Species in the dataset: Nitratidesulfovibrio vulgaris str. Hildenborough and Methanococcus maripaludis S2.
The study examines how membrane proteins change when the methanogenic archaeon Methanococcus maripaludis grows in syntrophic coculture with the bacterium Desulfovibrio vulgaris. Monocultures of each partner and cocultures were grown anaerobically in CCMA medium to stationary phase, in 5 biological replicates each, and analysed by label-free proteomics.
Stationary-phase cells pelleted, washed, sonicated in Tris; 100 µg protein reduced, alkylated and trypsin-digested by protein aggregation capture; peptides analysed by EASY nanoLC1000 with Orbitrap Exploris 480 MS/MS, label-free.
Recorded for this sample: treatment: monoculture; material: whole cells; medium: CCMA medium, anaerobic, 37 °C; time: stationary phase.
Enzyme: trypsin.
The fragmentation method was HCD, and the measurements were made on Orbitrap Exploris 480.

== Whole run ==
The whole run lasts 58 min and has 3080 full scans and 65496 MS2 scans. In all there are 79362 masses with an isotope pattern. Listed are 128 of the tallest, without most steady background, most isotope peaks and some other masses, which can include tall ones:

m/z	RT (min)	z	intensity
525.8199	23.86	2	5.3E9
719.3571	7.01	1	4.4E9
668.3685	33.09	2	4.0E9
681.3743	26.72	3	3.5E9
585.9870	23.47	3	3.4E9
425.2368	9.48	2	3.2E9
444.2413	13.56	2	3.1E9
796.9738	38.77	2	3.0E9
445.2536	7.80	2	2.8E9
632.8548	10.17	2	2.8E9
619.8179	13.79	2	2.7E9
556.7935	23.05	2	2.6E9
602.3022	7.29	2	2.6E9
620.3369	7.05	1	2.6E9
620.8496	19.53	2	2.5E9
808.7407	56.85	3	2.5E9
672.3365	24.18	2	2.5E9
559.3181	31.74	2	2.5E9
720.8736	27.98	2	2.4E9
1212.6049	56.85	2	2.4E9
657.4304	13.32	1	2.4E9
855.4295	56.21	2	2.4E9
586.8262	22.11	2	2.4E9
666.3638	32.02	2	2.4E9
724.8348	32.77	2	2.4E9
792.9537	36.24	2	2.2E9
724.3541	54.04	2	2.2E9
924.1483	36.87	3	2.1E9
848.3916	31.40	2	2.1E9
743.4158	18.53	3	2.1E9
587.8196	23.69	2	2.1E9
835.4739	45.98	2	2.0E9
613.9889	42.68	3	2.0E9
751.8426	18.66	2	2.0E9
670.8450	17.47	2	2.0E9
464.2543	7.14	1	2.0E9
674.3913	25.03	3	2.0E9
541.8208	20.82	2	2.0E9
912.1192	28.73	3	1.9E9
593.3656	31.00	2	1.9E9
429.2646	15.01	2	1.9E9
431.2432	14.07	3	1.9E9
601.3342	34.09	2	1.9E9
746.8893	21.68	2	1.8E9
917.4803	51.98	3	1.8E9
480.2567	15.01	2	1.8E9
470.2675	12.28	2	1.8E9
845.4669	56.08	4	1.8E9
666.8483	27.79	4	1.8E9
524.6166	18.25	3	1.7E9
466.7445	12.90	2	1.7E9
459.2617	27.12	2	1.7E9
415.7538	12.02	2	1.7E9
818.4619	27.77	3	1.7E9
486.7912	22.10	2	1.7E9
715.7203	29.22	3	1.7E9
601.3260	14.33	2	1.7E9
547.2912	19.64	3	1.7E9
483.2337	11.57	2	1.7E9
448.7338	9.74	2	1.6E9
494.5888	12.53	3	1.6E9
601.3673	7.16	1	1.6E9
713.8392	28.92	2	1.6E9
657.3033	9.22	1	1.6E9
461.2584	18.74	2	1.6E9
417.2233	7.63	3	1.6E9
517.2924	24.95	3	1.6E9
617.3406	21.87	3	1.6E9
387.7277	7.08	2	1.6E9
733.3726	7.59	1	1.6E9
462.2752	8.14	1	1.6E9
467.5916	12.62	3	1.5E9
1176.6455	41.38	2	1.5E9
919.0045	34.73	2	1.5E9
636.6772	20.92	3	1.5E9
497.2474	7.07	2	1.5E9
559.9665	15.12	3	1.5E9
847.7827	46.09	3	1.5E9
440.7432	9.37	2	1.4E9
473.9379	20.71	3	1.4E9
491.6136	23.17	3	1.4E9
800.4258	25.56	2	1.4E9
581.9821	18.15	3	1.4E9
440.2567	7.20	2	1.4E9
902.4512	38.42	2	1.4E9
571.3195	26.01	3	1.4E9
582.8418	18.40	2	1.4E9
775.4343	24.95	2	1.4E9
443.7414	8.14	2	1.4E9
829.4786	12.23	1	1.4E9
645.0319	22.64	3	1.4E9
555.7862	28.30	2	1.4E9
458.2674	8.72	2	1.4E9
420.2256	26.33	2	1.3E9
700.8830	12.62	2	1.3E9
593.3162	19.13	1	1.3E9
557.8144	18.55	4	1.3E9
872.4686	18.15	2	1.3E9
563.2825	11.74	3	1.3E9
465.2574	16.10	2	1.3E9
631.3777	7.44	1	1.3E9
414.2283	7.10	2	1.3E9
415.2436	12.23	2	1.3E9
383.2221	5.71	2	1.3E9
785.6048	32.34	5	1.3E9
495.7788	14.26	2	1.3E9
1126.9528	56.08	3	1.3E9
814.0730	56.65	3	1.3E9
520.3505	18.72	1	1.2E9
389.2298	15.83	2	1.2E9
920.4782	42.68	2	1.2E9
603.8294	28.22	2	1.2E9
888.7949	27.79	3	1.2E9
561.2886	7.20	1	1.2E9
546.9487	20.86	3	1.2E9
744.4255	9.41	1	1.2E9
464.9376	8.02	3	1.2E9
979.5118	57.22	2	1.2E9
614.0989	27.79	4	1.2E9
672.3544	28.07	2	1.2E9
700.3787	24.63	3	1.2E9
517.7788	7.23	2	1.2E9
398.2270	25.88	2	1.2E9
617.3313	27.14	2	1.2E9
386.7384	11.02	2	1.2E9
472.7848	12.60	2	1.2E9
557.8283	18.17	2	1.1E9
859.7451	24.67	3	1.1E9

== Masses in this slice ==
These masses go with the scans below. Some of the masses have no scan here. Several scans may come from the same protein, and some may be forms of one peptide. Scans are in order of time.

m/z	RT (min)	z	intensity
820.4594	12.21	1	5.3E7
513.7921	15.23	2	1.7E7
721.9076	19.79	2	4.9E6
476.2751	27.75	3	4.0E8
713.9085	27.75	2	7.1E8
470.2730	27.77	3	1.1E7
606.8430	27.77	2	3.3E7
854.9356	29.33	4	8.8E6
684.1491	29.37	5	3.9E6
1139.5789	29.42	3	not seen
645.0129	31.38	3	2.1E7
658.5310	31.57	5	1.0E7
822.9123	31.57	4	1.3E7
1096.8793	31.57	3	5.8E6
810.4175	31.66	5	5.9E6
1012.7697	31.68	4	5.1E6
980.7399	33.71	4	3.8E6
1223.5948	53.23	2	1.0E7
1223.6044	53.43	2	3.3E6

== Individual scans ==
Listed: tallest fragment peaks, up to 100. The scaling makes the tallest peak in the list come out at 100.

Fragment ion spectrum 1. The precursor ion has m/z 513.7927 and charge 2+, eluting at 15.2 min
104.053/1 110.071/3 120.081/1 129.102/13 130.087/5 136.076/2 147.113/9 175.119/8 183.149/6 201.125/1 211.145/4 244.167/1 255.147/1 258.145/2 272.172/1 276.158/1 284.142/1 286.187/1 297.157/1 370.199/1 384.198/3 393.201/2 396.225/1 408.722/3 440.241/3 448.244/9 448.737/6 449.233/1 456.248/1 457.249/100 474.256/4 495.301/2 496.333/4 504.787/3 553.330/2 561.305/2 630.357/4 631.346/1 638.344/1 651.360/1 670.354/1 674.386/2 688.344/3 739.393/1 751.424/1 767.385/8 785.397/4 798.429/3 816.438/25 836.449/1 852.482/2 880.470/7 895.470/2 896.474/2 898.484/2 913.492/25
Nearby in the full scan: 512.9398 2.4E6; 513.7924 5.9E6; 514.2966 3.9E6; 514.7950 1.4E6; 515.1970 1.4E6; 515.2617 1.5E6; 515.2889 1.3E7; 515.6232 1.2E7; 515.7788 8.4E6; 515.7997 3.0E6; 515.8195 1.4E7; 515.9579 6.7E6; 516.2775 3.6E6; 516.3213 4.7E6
First choice: LPWRPTEK 99%
Source protein: Glutamine synthetase (glnA, O59648)
Fragment ions: 147.113 [y1], 276.158 [y2], 474.256 [y4], 630.357 [y5], 816.438 [y6], 408.722 [y6²⁺], 913.492 [y7], 457.249 [y7²⁺], 211.145 [b2], 553.330 [b4], 751.424 [b6], 880.470 [b7], 129.102 [y1-H2O], 130.087 [y1-NH3], 258.145 [y2-H2O], 456.248 [y4-H2O], 798.429 [y6-H2O], 448.244 [y7-H2O²⁺], 448.737 [y7-NH3²⁺], 183.149 [a2], 504.787 [prec-H2O²⁺], 284.142 [internal PW], 440.241 [internal PWR], 638.344 [internal PWRPT], 767.385 [internal PWRPTE]

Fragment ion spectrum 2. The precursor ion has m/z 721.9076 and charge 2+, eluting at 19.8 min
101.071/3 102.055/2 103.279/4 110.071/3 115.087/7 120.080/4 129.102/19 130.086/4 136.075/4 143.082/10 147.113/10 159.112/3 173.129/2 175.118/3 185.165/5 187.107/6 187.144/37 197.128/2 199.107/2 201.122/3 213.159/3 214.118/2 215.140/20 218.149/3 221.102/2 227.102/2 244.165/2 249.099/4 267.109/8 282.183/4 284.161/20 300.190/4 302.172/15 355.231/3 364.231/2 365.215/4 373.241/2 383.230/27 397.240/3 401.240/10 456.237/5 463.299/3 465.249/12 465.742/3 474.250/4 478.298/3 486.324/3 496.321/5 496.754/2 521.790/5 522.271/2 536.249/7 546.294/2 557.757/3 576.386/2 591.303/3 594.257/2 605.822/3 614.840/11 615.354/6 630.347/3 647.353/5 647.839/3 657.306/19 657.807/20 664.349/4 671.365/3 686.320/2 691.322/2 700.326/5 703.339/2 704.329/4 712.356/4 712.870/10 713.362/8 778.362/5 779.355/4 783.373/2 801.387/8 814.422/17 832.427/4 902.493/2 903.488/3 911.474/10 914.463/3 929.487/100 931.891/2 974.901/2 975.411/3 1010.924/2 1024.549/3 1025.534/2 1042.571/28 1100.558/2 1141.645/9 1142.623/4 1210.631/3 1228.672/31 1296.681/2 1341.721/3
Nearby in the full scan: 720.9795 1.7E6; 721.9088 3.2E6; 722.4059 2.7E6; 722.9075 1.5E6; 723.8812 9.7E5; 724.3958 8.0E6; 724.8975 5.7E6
First choice: TLSVLPW(ox)RPTEK 70%
Source protein: Glutamine synthetase (glnA, O59648), if the peptide is right
Fragment ions: 147.113 [y1], 832.427 [y6], 929.487 [y7], 465.249 [y7²⁺], 1042.571 [y8], 521.790 [y8²⁺], 1141.645 [y9], 1228.672 [y10], 614.840 [y10²⁺], 215.140 [b2], 302.172 [b3], 401.240 [b4], 129.102 [y1-H2O], 130.086 [y1-NH3], 814.422 [y6-H2O], 911.474 [y7-H2O], 1025.534 [y8-NH3], 197.128 [b2-H2O], 284.161 [b3-H2O], 383.230 [b4-H2O], 187.144 [a2], 159.112 [internal SV-CO], 173.129 [internal LS-CO], 185.165 [internal VL-CO], 187.107 [internal SV], 199.107 [internal PT], 201.122 [internal LS], 213.159 [internal VL], 456.237 [internal PW(ox)R], 102.055 [imm(E)]

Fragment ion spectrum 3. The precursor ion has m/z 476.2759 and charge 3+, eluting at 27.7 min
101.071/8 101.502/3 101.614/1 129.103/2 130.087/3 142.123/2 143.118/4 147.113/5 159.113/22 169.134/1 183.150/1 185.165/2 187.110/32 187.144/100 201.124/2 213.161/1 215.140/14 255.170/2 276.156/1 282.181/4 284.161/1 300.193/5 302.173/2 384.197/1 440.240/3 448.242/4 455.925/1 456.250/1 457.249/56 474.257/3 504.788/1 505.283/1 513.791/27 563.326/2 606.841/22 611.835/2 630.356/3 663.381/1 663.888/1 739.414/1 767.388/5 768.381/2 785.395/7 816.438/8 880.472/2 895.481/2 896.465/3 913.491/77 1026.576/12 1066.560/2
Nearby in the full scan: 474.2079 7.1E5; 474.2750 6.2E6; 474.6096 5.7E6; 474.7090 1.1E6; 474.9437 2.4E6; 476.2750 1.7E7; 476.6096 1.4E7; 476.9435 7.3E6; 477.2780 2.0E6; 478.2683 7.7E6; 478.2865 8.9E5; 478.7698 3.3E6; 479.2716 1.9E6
Compared with scan 1, this peptide measures about 400.24 Da heavier. The peaks in common include that scan's y1, y2, y4, y5, y6, y7 and y7²⁺.
First choice: TLSVLPWRPTEK 99%
Source protein: Glutamine synthetase (glnA, O59648)
Fragment ions: 147.113 [y1], 276.156 [y2], 474.257 [y4], 630.356 [y5], 816.438 [y6], 913.491 [y7], 457.249 [y7²⁺], 1026.576 [y8], 513.791 [y8²⁺], 563.326 [y9²⁺], 606.841 [y10²⁺], 663.381 [y11²⁺], 215.140 [b2], 302.173 [b3], 129.103 [y1-H2O], 130.087 [y1-NH3], 456.250 [y4-H2O], 895.481 [y7-H2O], 896.465 [y7-NH3], 448.242 [y7-H2O²⁺], 504.788 [y8-H2O²⁺], 505.283 [y8-NH3²⁺], 284.161 [b3-H2O], 187.144 [a2], 159.113 [internal SV-CO], 185.165 [internal VL-CO], 187.110 [internal SV], 201.124 [internal LS], 213.161 [internal VL], 282.181 [internal LSV-H2O], 300.193 [internal LSV], 440.240 [internal PWR], 767.388 [internal PWRPTE], 663.888 [y11²⁺+i]

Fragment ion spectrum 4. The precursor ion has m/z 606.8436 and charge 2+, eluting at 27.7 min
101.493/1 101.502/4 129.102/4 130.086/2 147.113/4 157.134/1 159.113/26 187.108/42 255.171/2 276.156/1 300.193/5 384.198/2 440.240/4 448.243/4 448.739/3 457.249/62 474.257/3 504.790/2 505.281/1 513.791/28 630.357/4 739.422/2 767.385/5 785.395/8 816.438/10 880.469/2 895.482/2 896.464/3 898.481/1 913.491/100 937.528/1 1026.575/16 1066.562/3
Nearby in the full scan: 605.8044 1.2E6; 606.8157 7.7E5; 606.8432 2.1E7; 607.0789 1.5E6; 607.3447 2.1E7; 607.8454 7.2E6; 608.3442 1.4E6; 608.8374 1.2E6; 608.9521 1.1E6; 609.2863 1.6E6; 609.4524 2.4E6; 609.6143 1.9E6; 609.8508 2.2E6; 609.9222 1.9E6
Compared with scan 1, the neutral mass is about 186.10 Da heavier. Recurring here: scan 1's y1, y2, y4, y5, y6, y7 and y7²⁺. Shifted by that mass: scan 1's b4 to 739.422 (b6 here), b6 to 937.528 (b8 here), b7 to 1066.562 (b9 here).
First choice: SVLPWRPTEK 99%
Source protein: Glutamine synthetase (glnA, O59648)
Fragment ions: 147.113 [y1], 276.156 [y2], 474.257 [y4], 630.357 [y5], 816.438 [y6], 913.491 [y7], 457.249 [y7²⁺], 1026.575 [y8], 513.791 [y8²⁺], 187.108 [b2], 300.193 [b3], 739.422 [b6], 937.528 [b8], 1066.562 [b9], 129.102 [y1-H2O], 130.086 [y1-NH3], 895.482 [y7-H2O], 896.464 [y7-NH3], 448.243 [y7-H2O²⁺], 448.739 [y7-NH3²⁺], 504.790 [y8-H2O²⁺], 505.281 [y8-NH3²⁺], 159.113 [a2], 440.240 [internal PWR], 767.385 [internal PWRPTE]

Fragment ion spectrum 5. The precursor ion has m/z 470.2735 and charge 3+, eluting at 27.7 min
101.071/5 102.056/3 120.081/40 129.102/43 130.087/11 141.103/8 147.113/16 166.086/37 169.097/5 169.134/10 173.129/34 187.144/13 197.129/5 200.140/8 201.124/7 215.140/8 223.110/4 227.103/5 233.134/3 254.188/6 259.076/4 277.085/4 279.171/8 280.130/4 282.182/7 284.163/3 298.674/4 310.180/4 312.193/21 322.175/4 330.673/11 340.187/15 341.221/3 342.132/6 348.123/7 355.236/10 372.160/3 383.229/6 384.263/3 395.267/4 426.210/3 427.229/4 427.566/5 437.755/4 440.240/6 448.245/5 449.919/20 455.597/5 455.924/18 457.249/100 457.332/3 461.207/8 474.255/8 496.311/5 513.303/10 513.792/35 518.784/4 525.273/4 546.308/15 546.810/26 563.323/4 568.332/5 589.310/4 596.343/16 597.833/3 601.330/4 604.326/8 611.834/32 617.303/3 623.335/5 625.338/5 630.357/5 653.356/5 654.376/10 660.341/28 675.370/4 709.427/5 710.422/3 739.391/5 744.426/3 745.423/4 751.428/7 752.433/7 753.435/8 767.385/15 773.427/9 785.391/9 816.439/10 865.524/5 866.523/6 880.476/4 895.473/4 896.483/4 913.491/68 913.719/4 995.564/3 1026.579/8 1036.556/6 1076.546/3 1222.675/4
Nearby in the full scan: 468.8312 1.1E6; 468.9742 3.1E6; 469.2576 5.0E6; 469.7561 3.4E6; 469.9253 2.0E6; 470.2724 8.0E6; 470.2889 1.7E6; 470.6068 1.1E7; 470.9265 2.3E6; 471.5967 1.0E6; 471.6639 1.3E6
Compared with scan 3, the neutral mass is about 18.01 Da lighter. The peaks in common include that scan's y4, y5, y6, y7, y7²⁺, y8, y8²⁺ and y9²⁺. Shifted by that mass, divided by the ion's charge: that scan's b3 to 284.163, y10²⁺ to 597.833, y11²⁺ to 654.376.
First choice: TLS(-h2o)VLPWRPTEK 90%
Source protein: Glutamine synthetase (glnA, O59648)
Fragment ions: 147.113 [y1], 474.255 [y4], 630.357 [y5], 816.439 [y6], 913.491 [y7], 457.249 [y7²⁺], 1026.579 [y8], 513.792 [y8²⁺], 563.323 [y9²⁺], 597.833 [y10²⁺], 654.376 [y11²⁺], 215.140 [b2], 284.163 [b3], 383.229 [b4], 496.311 [b5], 129.102 [y1-H2O], 130.087 [y1-NH3], 895.473 [y7-H2O], 448.245 [y7-H2O²⁺], 197.129 [b2-H2O], 623.335 [b11-NH3²⁺], 187.144 [a2], 355.236 [a4], 282.182 [internal LS(-h2o)V], 395.267 [internal LS(-h2o)VL], 440.240 [internal PWR], 767.385 [internal PWRPTE], 102.056 [imm(E)], 896.483 [y7-H2O+i]

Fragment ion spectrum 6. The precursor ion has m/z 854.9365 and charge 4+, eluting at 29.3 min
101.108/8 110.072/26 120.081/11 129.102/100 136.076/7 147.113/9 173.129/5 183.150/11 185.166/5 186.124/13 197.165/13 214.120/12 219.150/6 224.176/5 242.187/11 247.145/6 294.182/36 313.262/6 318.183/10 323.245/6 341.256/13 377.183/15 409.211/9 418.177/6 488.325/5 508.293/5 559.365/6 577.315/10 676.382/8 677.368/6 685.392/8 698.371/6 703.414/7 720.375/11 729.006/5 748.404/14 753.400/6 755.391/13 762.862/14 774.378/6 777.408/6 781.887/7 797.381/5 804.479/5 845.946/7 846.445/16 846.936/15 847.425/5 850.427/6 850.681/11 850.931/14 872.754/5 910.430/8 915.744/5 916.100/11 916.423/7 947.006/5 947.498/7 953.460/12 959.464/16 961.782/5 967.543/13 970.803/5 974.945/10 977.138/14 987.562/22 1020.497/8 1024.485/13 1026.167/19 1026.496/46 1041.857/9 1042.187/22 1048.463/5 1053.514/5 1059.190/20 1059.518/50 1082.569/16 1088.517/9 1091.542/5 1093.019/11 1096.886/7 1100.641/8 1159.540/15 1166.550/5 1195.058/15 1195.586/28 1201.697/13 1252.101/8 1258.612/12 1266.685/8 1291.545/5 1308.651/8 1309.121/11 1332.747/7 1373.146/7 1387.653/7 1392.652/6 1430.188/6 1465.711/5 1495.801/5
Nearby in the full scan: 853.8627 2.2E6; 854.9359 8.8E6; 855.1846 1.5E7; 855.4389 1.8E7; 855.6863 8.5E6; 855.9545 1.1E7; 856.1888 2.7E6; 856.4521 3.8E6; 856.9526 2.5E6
First choice: KIVFALENLGFHVEASHHEVAEGQHEVDFK 99%
Source protein: Glutamine synthetase (glnA, O59648)
Fragment ions: 147.113 [y1], 294.182 [y2], 409.211 [y3], 774.378 [y6], 959.464 [y8], 1088.517 [y9], 1159.540 [y10], 1258.612 [y11], 1387.653 [y12], 762.862 [y13²⁺], 910.430 [y16²⁺], 974.945 [y17²⁺], 1024.485 [y18²⁺], 1093.019 [y19²⁺], 729.006 [y19³⁺], 1166.550 [y20²⁺], 1195.058 [y21²⁺], 872.754 [y23³⁺], 1373.146 [y24²⁺], 953.460 [y25³⁺], 977.138 [y26³⁺], 1026.167 [y27³⁺], 1059.190 [y28³⁺], 1096.886 [y29³⁺], 242.187 [b2], 341.256 [b3], 488.325 [b4], 559.365 [b5], 685.392 [b12²⁺], 947.006 [b17²⁺], 677.368 [b18³⁺], 720.375 [b19³⁺], 753.400 [b20³⁺], 1041.857 [b28³⁺], 129.102 [y1-H2O], 224.176 [b2-H2O], 323.245 [b3-H2O], 676.382 [b12-H2O²⁺], 101.108 [a1], 313.262 [a3], 850.427 [prec-H2O⁴⁺], 850.681 [prec-NH3⁴⁺], 219.150 [internal VF-CO], 247.145 [internal VF], 318.183 [internal VFA], 110.072 [imm(H)], 120.081 [imm(F)], 850.931 [prec-NH3⁴⁺+i], 1026.496 [y27³⁺+i], 1042.187 [b28³⁺+i], 1059.518 [y28³⁺+i]
Probably mixed in: SLNEALDYKVGLMTR, 2+, precursor 855.45. Ions: 577.315 [y5], 804.479 [y7], 967.543 [y8], 1082.569 [y9]

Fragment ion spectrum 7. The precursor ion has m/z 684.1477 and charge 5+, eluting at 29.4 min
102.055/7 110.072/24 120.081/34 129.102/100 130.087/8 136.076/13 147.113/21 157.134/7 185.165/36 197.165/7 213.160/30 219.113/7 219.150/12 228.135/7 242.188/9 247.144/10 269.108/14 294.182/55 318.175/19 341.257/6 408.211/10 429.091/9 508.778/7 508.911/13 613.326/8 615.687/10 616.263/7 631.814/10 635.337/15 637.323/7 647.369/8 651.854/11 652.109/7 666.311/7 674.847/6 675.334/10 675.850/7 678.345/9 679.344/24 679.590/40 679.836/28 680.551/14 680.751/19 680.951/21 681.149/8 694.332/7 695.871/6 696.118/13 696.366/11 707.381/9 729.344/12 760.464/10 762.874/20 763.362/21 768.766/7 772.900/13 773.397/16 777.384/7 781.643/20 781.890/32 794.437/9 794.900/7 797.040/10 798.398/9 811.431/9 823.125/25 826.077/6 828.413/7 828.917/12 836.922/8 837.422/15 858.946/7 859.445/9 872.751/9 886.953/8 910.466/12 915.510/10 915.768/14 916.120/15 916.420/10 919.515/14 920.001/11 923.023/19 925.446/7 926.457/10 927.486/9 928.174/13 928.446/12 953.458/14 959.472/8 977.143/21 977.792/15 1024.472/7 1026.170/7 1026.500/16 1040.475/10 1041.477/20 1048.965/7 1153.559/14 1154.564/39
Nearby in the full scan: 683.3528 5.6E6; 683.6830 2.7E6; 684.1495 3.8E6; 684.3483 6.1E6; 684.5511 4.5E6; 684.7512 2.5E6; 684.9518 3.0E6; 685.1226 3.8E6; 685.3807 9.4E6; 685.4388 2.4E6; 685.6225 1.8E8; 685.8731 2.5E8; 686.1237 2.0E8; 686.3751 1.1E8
Same neutral mass as scan 6, at another charge and at about the same time. The peaks in common include that scan's y2, y8, y13²⁺, y18²⁺, y23³⁺, y25³⁺, y26³⁺ and y27³⁺.
First choice: KIVFALENLGFHVEASHHEVAEGQHEVDFK 90%
Source protein: Glutamine synthetase (glnA, O59648)
Fragment ions: 147.113 [y1], 294.182 [y2], 637.323 [y5], 959.472 [y8], 694.332 [y12²⁺], 762.874 [y13²⁺], 508.911 [y13³⁺], 1024.472 [y18²⁺], 797.040 [y21³⁺], 872.751 [y23³⁺], 915.768 [y24³⁺], 953.458 [y25³⁺], 977.143 [y26³⁺], 1026.170 [y27³⁺], 242.188 [b2], 341.257 [b3], 927.486 [b25³⁺], 129.102 [y1-H2O], 130.087 [y1-NH3], 680.551 [prec-H2O⁵⁺], 680.751 [prec-NH3⁵⁺], 102.055 [imm(E)], 110.072 [imm(H)], 120.081 [imm(F)], 680.951 [prec-NH3⁵⁺+i], 681.149 [prec-NH3⁵⁺+2i], 1026.500 [y27³⁺+i]

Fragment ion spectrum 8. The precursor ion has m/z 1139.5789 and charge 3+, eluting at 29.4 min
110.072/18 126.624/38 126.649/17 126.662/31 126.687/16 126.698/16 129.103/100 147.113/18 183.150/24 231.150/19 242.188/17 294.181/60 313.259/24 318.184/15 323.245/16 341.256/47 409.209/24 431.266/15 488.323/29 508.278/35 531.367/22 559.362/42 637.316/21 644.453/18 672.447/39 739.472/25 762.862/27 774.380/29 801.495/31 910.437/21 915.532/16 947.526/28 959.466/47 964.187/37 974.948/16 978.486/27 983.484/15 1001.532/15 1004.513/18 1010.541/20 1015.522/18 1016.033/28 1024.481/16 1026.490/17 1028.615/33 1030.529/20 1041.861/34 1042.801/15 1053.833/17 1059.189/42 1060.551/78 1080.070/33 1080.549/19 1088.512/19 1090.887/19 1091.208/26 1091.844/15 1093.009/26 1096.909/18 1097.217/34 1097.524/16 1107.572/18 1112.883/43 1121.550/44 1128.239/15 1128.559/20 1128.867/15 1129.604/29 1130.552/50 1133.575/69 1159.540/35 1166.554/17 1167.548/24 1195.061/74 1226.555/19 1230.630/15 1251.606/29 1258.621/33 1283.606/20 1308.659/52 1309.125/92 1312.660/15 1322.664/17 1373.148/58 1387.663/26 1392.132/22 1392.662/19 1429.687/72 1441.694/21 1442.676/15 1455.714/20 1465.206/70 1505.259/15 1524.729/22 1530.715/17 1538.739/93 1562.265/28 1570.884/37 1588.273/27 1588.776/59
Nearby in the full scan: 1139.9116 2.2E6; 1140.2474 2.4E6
Same neutral mass as scan 6, in a different charge state and at about the same time. Shared peaks include that scan's y16²⁺, y17²⁺, y18²⁺, y19²⁺, y20²⁺, y21²⁺, y24²⁺ and y28³⁺.
First choice: KIVFALENLGFHVEASHHEVAEGQHEVDFK 99%
Source protein: Glutamine synthetase (glnA, O59648)
Fragment ions: 147.113 [y1], 294.181 [y2], 409.209 [y3], 508.278 [y4], 637.316 [y5], 774.380 [y6], 959.466 [y8], 1088.512 [y9], 1159.540 [y10], 1258.621 [y11], 1387.663 [y12], 1524.729 [y13], 762.862 [y13²⁺], 910.437 [y16²⁺], 974.948 [y17²⁺], 1024.481 [y18²⁺], 1093.009 [y19²⁺], 1166.554 [y20²⁺], 1195.061 [y21²⁺], 1251.606 [y22²⁺], 1373.148 [y24²⁺], 1429.687 [y25²⁺], 1465.206 [y26²⁺], 1538.739 [y27²⁺], 1588.273 [y28²⁺], 1059.189 [y28³⁺], 242.188 [b2], 341.256 [b3], 488.323 [b4], 559.362 [b5], 672.447 [b6], 801.495 [b7], 915.532 [b8], 1028.615 [b9], 1015.522 [b18²⁺], 1080.070 [b19²⁺], 1129.604 [b20²⁺], 1562.265 [b28²⁺], 129.103 [y1-H2O], 323.245 [b3-H2O], 313.259 [a3], 531.367 [a5], 644.453 [a6], 1133.575 [prec-H2O³⁺], 318.184 [internal VFA], 431.266 [internal IVFA], 110.072 [imm(H)], 1588.776 [y28²⁺+i]

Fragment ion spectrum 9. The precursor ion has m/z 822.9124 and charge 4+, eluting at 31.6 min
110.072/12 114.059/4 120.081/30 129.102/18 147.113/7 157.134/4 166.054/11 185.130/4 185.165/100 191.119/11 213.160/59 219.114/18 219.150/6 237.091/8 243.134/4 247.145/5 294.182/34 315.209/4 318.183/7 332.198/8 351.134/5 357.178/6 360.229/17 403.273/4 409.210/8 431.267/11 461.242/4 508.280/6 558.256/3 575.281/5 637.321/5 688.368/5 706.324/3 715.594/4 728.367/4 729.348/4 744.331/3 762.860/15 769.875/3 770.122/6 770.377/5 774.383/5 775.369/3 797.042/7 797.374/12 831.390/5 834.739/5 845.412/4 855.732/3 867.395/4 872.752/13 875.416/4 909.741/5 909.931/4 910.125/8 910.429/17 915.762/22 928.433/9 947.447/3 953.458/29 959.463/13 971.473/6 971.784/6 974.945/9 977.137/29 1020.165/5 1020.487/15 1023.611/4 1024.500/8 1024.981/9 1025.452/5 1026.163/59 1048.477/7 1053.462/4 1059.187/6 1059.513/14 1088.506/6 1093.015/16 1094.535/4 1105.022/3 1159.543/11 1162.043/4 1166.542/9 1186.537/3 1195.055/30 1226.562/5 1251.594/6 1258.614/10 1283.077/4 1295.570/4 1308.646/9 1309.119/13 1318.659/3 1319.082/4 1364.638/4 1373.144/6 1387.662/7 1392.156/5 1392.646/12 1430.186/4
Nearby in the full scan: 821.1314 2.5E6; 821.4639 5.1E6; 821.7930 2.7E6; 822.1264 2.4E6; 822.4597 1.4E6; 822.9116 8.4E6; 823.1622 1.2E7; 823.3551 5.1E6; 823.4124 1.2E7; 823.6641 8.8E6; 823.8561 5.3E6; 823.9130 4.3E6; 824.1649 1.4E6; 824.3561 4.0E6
Against scan 7, this peptide measures about 128.08 Da lighter. The peaks in common include scan 7's y8, y13²⁺, y21³⁺, y23³⁺, y24³⁺, y25³⁺, y26³⁺ and y27³⁺.
First choice: IVFALENLGFHVEASHHEVAEGQHEVDFK 99%
Source protein: Glutamine synthetase (glnA, O59648)
Fragment ions: 147.113 [y1], 294.182 [y2], 409.210 [y3], 508.280 [y4], 637.321 [y5], 774.383 [y6], 959.463 [y8], 1088.506 [y9], 1159.543 [y10], 1258.614 [y11], 1387.662 [y12], 762.860 [y13²⁺], 831.390 [y14²⁺], 910.429 [y16²⁺], 974.945 [y17²⁺], 1093.015 [y19²⁺], 1166.542 [y20²⁺], 1195.055 [y21²⁺], 797.042 [y21³⁺], 1251.594 [y22²⁺], 834.739 [y22³⁺], 872.752 [y23³⁺], 1373.144 [y24²⁺], 915.762 [y24³⁺], 953.458 [y25³⁺], 977.137 [y26³⁺], 1026.163 [y27³⁺], 769.875 [y27⁴⁺], 1059.187 [y28³⁺], 213.160 [b2], 360.229 [b3], 431.267 [b4], 129.102 [y1-H2O], 1186.537 [y21-NH3²⁺], 1364.638 [y24-NH3²⁺], 185.165 [a2], 403.273 [a4], 157.134 [internal AL-CO], 185.130 [internal AL], 191.119 [internal FA-CO], 219.114 [internal FA], 219.150 [internal VF-CO], 243.134 [internal LE], 247.145 [internal VF], 318.183 [internal VFA], 332.198 [internal FAL], 357.178 [internal LEN], 461.242 [internal FALE], 110.072 [imm(H)], 120.081 [imm(F)], 770.122 [y27⁴⁺+i], 770.377 [y27⁴⁺+2i], 797.374 [y21³⁺+i], 1059.513 [y28³⁺+i]

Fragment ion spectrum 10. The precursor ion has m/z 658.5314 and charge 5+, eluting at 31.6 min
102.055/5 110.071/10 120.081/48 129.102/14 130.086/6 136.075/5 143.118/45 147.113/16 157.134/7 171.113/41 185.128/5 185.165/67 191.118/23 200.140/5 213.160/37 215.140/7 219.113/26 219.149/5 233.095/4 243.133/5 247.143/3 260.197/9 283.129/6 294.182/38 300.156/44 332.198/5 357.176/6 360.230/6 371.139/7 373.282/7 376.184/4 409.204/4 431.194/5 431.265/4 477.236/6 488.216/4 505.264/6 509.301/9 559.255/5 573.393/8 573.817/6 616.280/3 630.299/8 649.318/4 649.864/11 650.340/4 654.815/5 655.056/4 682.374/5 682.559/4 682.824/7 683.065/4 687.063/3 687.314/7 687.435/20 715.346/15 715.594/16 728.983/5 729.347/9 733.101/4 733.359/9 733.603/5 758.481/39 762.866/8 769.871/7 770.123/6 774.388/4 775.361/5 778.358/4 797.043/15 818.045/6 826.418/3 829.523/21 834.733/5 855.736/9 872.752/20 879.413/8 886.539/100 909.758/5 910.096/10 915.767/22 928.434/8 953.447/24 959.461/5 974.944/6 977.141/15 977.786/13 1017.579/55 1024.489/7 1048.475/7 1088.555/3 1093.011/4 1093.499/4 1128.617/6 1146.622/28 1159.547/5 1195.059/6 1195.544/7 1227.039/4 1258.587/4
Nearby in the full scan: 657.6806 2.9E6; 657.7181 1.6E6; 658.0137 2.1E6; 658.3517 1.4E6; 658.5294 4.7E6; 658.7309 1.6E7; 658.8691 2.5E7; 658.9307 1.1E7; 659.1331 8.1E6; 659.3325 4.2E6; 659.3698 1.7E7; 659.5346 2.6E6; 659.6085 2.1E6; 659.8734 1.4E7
Same neutral mass as scan 9, at another charge and at about the same time. Recurring here: scan 9's y19²⁺, y21²⁺, y21³⁺, y22³⁺, y23³⁺, y24³⁺, y25³⁺ and y26³⁺.
First choice: IVFALENLGFHVEASHHEVAEGQHEVDFK 99%
Source protein: Glutamine synthetase (glnA, O59648)
Fragment ions: 147.113 [y1], 294.182 [y2], 409.204 [y3], 774.388 [y6], 959.461 [y8], 1159.547 [y10], 1258.587 [y11], 762.866 [y13²⁺], 974.944 [y17²⁺], 1024.489 [y18²⁺], 1093.011 [y19²⁺], 1195.059 [y21²⁺], 797.043 [y21³⁺], 834.733 [y22³⁺], 872.752 [y23³⁺], 915.767 [y24³⁺], 953.447 [y25³⁺], 977.141 [y26³⁺], 213.160 [b2], 360.230 [b3], 431.265 [b4], 129.102 [y1-H2O], 130.086 [y1-NH3], 185.165 [a2], 300.156 [internal VEA], 332.198 [internal FAL], 357.176 [internal LEN], 102.055 [imm(E)], 110.071 [imm(H)], 120.081 [imm(F)]

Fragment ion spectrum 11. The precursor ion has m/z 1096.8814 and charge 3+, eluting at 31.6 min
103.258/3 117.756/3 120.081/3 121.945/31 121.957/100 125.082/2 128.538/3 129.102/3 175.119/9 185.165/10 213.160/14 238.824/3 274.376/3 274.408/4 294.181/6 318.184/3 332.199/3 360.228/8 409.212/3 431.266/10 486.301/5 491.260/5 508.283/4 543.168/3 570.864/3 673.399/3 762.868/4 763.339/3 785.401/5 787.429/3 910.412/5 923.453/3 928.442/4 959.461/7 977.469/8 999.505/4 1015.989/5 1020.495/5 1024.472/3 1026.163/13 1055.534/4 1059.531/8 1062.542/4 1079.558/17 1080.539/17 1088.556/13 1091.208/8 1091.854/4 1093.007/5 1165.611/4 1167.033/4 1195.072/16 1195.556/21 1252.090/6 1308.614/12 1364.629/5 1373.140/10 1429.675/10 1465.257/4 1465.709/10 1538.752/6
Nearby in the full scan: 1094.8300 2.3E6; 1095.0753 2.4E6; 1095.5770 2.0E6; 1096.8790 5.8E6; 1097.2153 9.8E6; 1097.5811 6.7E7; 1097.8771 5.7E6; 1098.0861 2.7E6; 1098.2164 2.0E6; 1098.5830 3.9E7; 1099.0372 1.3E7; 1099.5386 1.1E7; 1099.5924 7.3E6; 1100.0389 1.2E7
Same neutral mass as scan 10, in a different charge state and at about the same time. The peaks in common include scan 10's b4, y2, y3, y8, y13²⁺, y18²⁺, y19²⁺ and y21²⁺.
First choice: IVFALENLGFHVEASHHEVAEGQHEVDFK 99%
Source protein: Glutamine synthetase (glnA, O59648)
Fragment ions: 294.181 [y2], 409.212 [y3], 508.283 [y4], 959.461 [y8], 762.868 [y13²⁺], 910.412 [y16²⁺], 1024.472 [y18²⁺], 1093.007 [y19²⁺], 1195.072 [y21²⁺], 1308.614 [y23²⁺], 1373.140 [y24²⁺], 1429.675 [y25²⁺], 1538.752 [y27²⁺], 1026.163 [y27³⁺], 213.160 [b2], 360.228 [b3], 431.266 [b4], 673.399 [b6], 787.429 [b7], 1015.989 [b18²⁺], 129.102 [y1-H2O], 1364.629 [y24-NH3²⁺], 185.165 [a2], 1091.208 [prec-NH3³⁺], 318.184 [internal VFA], 332.199 [internal FAL], 120.081 [imm(F)]

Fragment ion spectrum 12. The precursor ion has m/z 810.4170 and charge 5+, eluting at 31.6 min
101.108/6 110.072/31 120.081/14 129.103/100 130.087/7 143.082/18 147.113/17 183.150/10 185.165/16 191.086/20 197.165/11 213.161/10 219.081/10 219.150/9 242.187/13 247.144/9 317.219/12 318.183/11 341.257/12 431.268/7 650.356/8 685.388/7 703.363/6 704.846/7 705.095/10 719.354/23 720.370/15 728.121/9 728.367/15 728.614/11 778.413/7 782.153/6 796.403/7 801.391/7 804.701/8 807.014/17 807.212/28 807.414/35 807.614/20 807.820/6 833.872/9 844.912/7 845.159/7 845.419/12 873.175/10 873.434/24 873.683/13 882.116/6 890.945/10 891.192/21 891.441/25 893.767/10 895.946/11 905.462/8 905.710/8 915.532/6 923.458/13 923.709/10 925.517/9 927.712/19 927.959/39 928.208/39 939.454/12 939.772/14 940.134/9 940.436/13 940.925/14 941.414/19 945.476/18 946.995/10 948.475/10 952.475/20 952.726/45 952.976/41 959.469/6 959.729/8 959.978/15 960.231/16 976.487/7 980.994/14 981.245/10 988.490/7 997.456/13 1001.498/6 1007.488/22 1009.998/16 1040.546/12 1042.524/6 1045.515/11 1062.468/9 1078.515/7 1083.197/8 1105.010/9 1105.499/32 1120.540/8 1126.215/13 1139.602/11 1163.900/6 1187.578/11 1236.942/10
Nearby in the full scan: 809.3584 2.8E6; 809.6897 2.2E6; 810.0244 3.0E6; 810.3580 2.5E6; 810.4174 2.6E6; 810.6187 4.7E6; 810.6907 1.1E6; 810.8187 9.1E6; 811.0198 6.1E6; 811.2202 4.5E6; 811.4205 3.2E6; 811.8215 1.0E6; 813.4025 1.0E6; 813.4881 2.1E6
Relative to scan 6, this peptide measures about 631.33 Da heavier. Shared peaks include scan 6's b2, b3, b12²⁺, b17²⁺, b19³⁺ and y1. Moved by the same mass, divided by the ion's charge: scan 6's y2 to 925.517 (y8 here), y3 to 1040.546 (y9 here), y13²⁺ to 1078.515 (y19²⁺ here), y19³⁺ to 939.454 (y25³⁺ here), y23³⁺ to 1083.197 (y29³⁺ here).
First choice: KIVFALENLGFHVEASHHEVAEGQHEVDFKFADAVK 99%
Source protein: Glutamine synthetase (glnA, O59648)
Fragment ions: 147.113 [y1], 317.219 [y3], 650.356 [y6], 925.517 [y8], 1040.546 [y9], 1139.602 [y10], 703.363 [y12²⁺], 895.946 [y16²⁺], 945.476 [y17²⁺], 1009.998 [y18²⁺], 1078.515 [y19²⁺], 719.354 [y19³⁺], 893.767 [y24³⁺], 939.454 [y25³⁺], 988.490 [y26³⁺], 1007.488 [y27³⁺], 1083.197 [y29³⁺], 1126.215 [y30³⁺], 1163.900 [y31³⁺], 1187.578 [y32³⁺], 242.187 [b2], 341.257 [b3], 915.532 [b8], 685.388 [b12²⁺], 946.995 [b17²⁺], 720.370 [b19³⁺], 129.103 [y1-H2O], 130.087 [y1-NH3], 1001.498 [y18-NH3²⁺], 101.108 [a1], 807.014 [prec-NH3⁵⁺], 318.183 [internal VFA], 431.268 [internal IVFA], 110.072 [imm(H)], 120.081 [imm(F)], 807.212 [prec-NH3⁵⁺+i], 807.414 [prec-NH3⁵⁺+2i], 807.614 [prec-NH3⁵⁺+3i]

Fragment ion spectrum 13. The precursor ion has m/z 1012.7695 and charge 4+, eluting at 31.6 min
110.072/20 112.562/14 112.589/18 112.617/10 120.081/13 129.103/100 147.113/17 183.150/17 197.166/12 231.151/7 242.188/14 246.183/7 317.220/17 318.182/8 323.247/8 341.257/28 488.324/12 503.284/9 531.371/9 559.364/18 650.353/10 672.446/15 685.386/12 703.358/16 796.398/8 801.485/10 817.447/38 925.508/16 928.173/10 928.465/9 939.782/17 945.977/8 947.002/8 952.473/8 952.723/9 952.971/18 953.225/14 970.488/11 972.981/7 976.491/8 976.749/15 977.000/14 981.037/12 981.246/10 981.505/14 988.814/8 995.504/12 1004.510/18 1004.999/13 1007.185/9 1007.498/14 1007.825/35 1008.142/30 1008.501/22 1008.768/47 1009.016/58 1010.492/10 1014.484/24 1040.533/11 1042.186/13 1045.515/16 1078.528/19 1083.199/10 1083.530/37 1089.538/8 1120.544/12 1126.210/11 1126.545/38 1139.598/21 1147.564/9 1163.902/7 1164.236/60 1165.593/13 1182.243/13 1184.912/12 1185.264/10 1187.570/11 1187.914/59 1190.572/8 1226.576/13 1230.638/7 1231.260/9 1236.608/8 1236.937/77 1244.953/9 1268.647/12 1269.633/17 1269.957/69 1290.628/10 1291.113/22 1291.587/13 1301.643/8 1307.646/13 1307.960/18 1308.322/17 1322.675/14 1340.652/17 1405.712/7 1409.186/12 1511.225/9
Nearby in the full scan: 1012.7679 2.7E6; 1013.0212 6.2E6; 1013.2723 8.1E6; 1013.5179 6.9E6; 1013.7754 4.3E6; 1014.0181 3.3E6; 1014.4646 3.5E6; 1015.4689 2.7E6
The same neutral mass as scan 12, at another charge and at about the same time. Shared peaks include that scan's y10, y12²⁺, y19²⁺, y27³⁺, y29³⁺, y30³⁺, y31³⁺ and y32³⁺.
First choice: KIVFALENLGFHVEASHHEVAEGQHEVDFKFADAVK 99%
Source protein: Glutamine synthetase (glnA, O59648)
Fragment ions: 147.113 [y1], 246.183 [y2], 317.220 [y3], 503.284 [y5], 650.353 [y6], 925.508 [y8], 1040.533 [y9], 1139.598 [y10], 1268.647 [y11], 1405.712 [y12], 703.358 [y12²⁺], 1078.528 [y19²⁺], 1190.572 [y21²⁺], 1290.628 [y23²⁺], 1007.498 [y27³⁺], 1083.199 [y29³⁺], 1126.210 [y30³⁺], 1163.902 [y31³⁺], 1187.570 [y32³⁺], 1236.608 [y33³⁺], 1269.633 [y34³⁺], 952.473 [y34⁴⁺], 242.188 [b2], 341.257 [b3], 488.324 [b4], 559.364 [b5], 672.446 [b6], 801.485 [b7], 685.386 [b12²⁺], 947.002 [b17²⁺], 970.488 [b26³⁺], 129.103 [y1-H2O], 112.589 [b2-H2O²⁺], 323.247 [b3-H2O], 1008.501 [prec-NH3⁴⁺], 318.182 [internal VFA], 110.072 [imm(H)], 120.081 [imm(F)], 952.723 [y34⁴⁺+i], 952.971 [y34⁴⁺+2i], 953.225 [y34⁴⁺+3i], 1007.825 [y27³⁺+i], 1126.545 [y30³⁺+i], 1269.957 [y34³⁺+i]

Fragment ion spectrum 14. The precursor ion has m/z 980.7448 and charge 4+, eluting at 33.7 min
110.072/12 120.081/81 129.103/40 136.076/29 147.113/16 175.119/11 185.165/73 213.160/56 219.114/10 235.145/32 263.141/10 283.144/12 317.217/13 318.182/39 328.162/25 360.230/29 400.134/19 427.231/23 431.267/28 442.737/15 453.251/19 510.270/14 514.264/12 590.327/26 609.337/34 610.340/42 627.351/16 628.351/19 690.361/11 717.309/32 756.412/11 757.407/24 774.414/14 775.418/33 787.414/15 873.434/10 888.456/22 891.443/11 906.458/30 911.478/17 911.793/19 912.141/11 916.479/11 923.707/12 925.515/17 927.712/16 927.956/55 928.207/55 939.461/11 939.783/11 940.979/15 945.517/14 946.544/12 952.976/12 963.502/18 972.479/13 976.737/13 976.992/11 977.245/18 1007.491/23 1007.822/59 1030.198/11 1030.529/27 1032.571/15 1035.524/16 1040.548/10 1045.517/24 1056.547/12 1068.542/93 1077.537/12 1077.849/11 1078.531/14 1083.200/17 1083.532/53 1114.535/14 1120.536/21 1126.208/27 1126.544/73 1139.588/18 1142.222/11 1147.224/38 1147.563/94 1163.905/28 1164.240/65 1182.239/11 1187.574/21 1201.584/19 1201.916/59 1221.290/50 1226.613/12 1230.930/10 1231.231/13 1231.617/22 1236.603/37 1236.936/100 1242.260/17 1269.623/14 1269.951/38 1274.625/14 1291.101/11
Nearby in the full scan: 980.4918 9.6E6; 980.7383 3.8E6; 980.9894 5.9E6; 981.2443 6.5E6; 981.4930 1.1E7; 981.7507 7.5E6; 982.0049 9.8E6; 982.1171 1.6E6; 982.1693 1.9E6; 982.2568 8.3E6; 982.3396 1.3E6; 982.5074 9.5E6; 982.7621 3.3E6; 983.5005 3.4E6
Relative to scan 12, this peptide measures about 128.10 Da lighter. Shared peaks include scan 12's y9, y19²⁺, y25³⁺, y27³⁺, y29³⁺, y30³⁺, y31³⁺ and y32³⁺. Shifted by that mass: that scan's b3 to 213.160 (b2 here).
First choice: IVFALENLGFHVEASHHEVAEGQHEVDFKFADAVK 90%
Source protein: Glutamine synthetase (glnA, O59648)
Fragment ions: 147.113 [y1], 317.217 [y3], 925.515 [y8], 1040.548 [y9], 1078.531 [y19²⁺], 939.461 [y25³⁺], 1007.491 [y27³⁺], 1083.200 [y29³⁺], 1126.208 [y30³⁺], 1163.905 [y31³⁺], 1187.574 [y32³⁺], 1236.603 [y33³⁺], 1269.623 [y34³⁺], 213.160 [b2], 360.230 [b3], 431.267 [b4], 1201.916 [b32³⁺], 129.103 [y1-H2O], 1056.547 [b19-H2O²⁺], 185.165 [a2], 318.182 [internal VFA], 110.072 [imm(H)], 120.081 [imm(F)], 1007.822 [y27³⁺+i], 1083.532 [y29³⁺+i], 1126.544 [y30³⁺+i], 1164.240 [y31³⁺+i], 1236.936 [y33³⁺+i], 1269.951 [y34³⁺+i]

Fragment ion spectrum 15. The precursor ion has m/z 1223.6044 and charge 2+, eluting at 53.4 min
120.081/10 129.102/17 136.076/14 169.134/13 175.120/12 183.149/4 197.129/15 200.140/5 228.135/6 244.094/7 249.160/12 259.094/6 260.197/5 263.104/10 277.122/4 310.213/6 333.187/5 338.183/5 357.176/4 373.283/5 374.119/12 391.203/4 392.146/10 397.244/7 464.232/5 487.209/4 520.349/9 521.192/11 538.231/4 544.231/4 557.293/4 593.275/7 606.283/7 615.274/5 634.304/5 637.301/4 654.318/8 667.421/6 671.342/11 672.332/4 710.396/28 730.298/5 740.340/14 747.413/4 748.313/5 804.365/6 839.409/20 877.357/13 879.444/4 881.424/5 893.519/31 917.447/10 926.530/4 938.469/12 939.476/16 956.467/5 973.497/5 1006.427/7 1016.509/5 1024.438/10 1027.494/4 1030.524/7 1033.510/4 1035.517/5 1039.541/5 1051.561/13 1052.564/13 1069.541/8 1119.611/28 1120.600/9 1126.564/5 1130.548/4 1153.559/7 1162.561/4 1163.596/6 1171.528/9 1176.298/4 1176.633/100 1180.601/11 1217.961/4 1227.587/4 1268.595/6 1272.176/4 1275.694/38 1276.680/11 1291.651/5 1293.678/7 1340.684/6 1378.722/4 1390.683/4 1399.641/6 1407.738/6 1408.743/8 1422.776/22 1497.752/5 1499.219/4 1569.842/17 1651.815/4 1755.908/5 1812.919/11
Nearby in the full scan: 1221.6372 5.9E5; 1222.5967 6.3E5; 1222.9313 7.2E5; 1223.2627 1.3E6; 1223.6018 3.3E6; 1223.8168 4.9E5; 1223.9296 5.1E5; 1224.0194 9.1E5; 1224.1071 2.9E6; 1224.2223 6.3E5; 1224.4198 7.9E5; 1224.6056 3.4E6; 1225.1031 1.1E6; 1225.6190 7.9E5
First choice: FDEELGGEFFVGPEPEFFILK 99%
Source protein: Glutamine synthetase (glnA, O59648)
Fragment ions: 260.197 [y2], 373.283 [y3], 520.349 [y4], 667.421 [y5], 893.519 [y7], 1119.611 [y9], 1176.633 [y10], 1275.694 [y11], 1422.776 [y12], 1569.842 [y13], 1755.908 [y15], 1812.919 [y16], 263.104 [b2], 392.146 [b3], 521.192 [b4], 748.313 [b7], 877.357 [b8], 1024.438 [b9], 129.102 [y1-H2O], 730.298 [b7-H2O], 1006.427 [b9-H2O], 228.135 [internal LGG], 244.094 [internal GGE], 357.176 [internal ELGG], 374.119 [internal DEE], 747.413 [internal PEFFIL], 120.081 [imm(F)]

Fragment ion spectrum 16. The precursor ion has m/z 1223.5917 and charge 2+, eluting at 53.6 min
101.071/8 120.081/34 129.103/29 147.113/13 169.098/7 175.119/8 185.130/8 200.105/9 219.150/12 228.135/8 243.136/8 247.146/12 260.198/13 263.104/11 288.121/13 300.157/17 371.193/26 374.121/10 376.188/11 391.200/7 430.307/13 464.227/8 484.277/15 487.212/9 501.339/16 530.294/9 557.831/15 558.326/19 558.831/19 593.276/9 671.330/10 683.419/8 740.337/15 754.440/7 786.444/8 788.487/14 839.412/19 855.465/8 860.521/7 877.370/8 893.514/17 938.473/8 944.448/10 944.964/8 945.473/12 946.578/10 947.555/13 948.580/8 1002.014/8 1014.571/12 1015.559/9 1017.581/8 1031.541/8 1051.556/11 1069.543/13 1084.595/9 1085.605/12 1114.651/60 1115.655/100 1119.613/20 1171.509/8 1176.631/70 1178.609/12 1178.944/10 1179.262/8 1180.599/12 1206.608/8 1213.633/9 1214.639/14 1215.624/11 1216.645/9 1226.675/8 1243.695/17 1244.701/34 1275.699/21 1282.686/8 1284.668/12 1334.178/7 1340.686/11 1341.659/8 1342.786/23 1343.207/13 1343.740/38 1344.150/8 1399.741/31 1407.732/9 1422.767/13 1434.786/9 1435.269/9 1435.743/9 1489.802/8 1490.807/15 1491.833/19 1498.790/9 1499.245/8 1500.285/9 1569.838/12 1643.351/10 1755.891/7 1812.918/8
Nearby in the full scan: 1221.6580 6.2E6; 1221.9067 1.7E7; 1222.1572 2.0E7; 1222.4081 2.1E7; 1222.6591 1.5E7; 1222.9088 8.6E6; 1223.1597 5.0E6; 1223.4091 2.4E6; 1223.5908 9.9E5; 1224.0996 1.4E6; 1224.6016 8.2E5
Same precursor as scan 15 and at about the same time. The peaks in common include that scan's y7, y9, y10, y11, y12, y13, y15 and y16.
First choice: FDEELGGEFFVGPEPEFFILK 90%
Source protein: Glutamine synthetase (glnA, O59648)
Fragment ions: 147.113 [y1], 260.198 [y2], 893.514 [y7], 1119.613 [y9], 1176.631 [y10], 1275.699 [y11], 1422.767 [y12], 1569.838 [y13], 1755.891 [y15], 1812.918 [y16], 263.104 [b2], 877.370 [b8], 1171.509 [b10], 129.103 [y1-H2O], 120.081 [imm(F)]

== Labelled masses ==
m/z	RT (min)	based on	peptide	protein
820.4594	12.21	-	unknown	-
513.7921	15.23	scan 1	LPWRPTEK	glnA
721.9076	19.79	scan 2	TLSVLPW(ox)RPTEK (uncertain)	glnA, if the peptide is right
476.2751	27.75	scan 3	TLSVLPWRPTEK	glnA
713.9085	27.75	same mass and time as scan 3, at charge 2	TLSVLPWRPTEK	glnA
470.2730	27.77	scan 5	TLS(-h2o)VLPWRPTEK	glnA
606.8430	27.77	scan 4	SVLPWRPTEK	glnA
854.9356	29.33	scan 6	KIVFALENLGFHVEASHHEVAEGQHEVDFK	glnA
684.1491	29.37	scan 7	KIVFALENLGFHVEASHHEVAEGQHEVDFK	glnA
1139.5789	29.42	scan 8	KIVFALENLGFHVEASHHEVAEGQHEVDFK	glnA
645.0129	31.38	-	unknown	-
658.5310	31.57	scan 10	IVFALENLGFHVEASHHEVAEGQHEVDFK	glnA
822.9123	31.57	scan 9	IVFALENLGFHVEASHHEVAEGQHEVDFK	glnA
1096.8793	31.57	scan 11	IVFALENLGFHVEASHHEVAEGQHEVDFK	glnA
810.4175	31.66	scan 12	KIVFALENLGFHVEASHHEVAEGQHEVDFKFADAVK	glnA
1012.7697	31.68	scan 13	KIVFALENLGFHVEASHHEVAEGQHEVDFKFADAVK	glnA
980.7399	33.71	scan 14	IVFALENLGFHVEASHHEVAEGQHEVDFKFADAVK	glnA
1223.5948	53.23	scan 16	FDEELGGEFFVGPEPEFFILK	glnA
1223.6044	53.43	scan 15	FDEELGGEFFVGPEPEFFILK	glnA

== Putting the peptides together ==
- Scans 1, 3, 4, 5, 6, 7, 8, 9, 10, 11, 12, 13, 14, 15 and 16: 8 peptides of Glutamine synthetase (glnA, O59648). These scans cover residues 81-92, 124-144 and 174-209 of its 446 residues. Scan 2 may belong here too.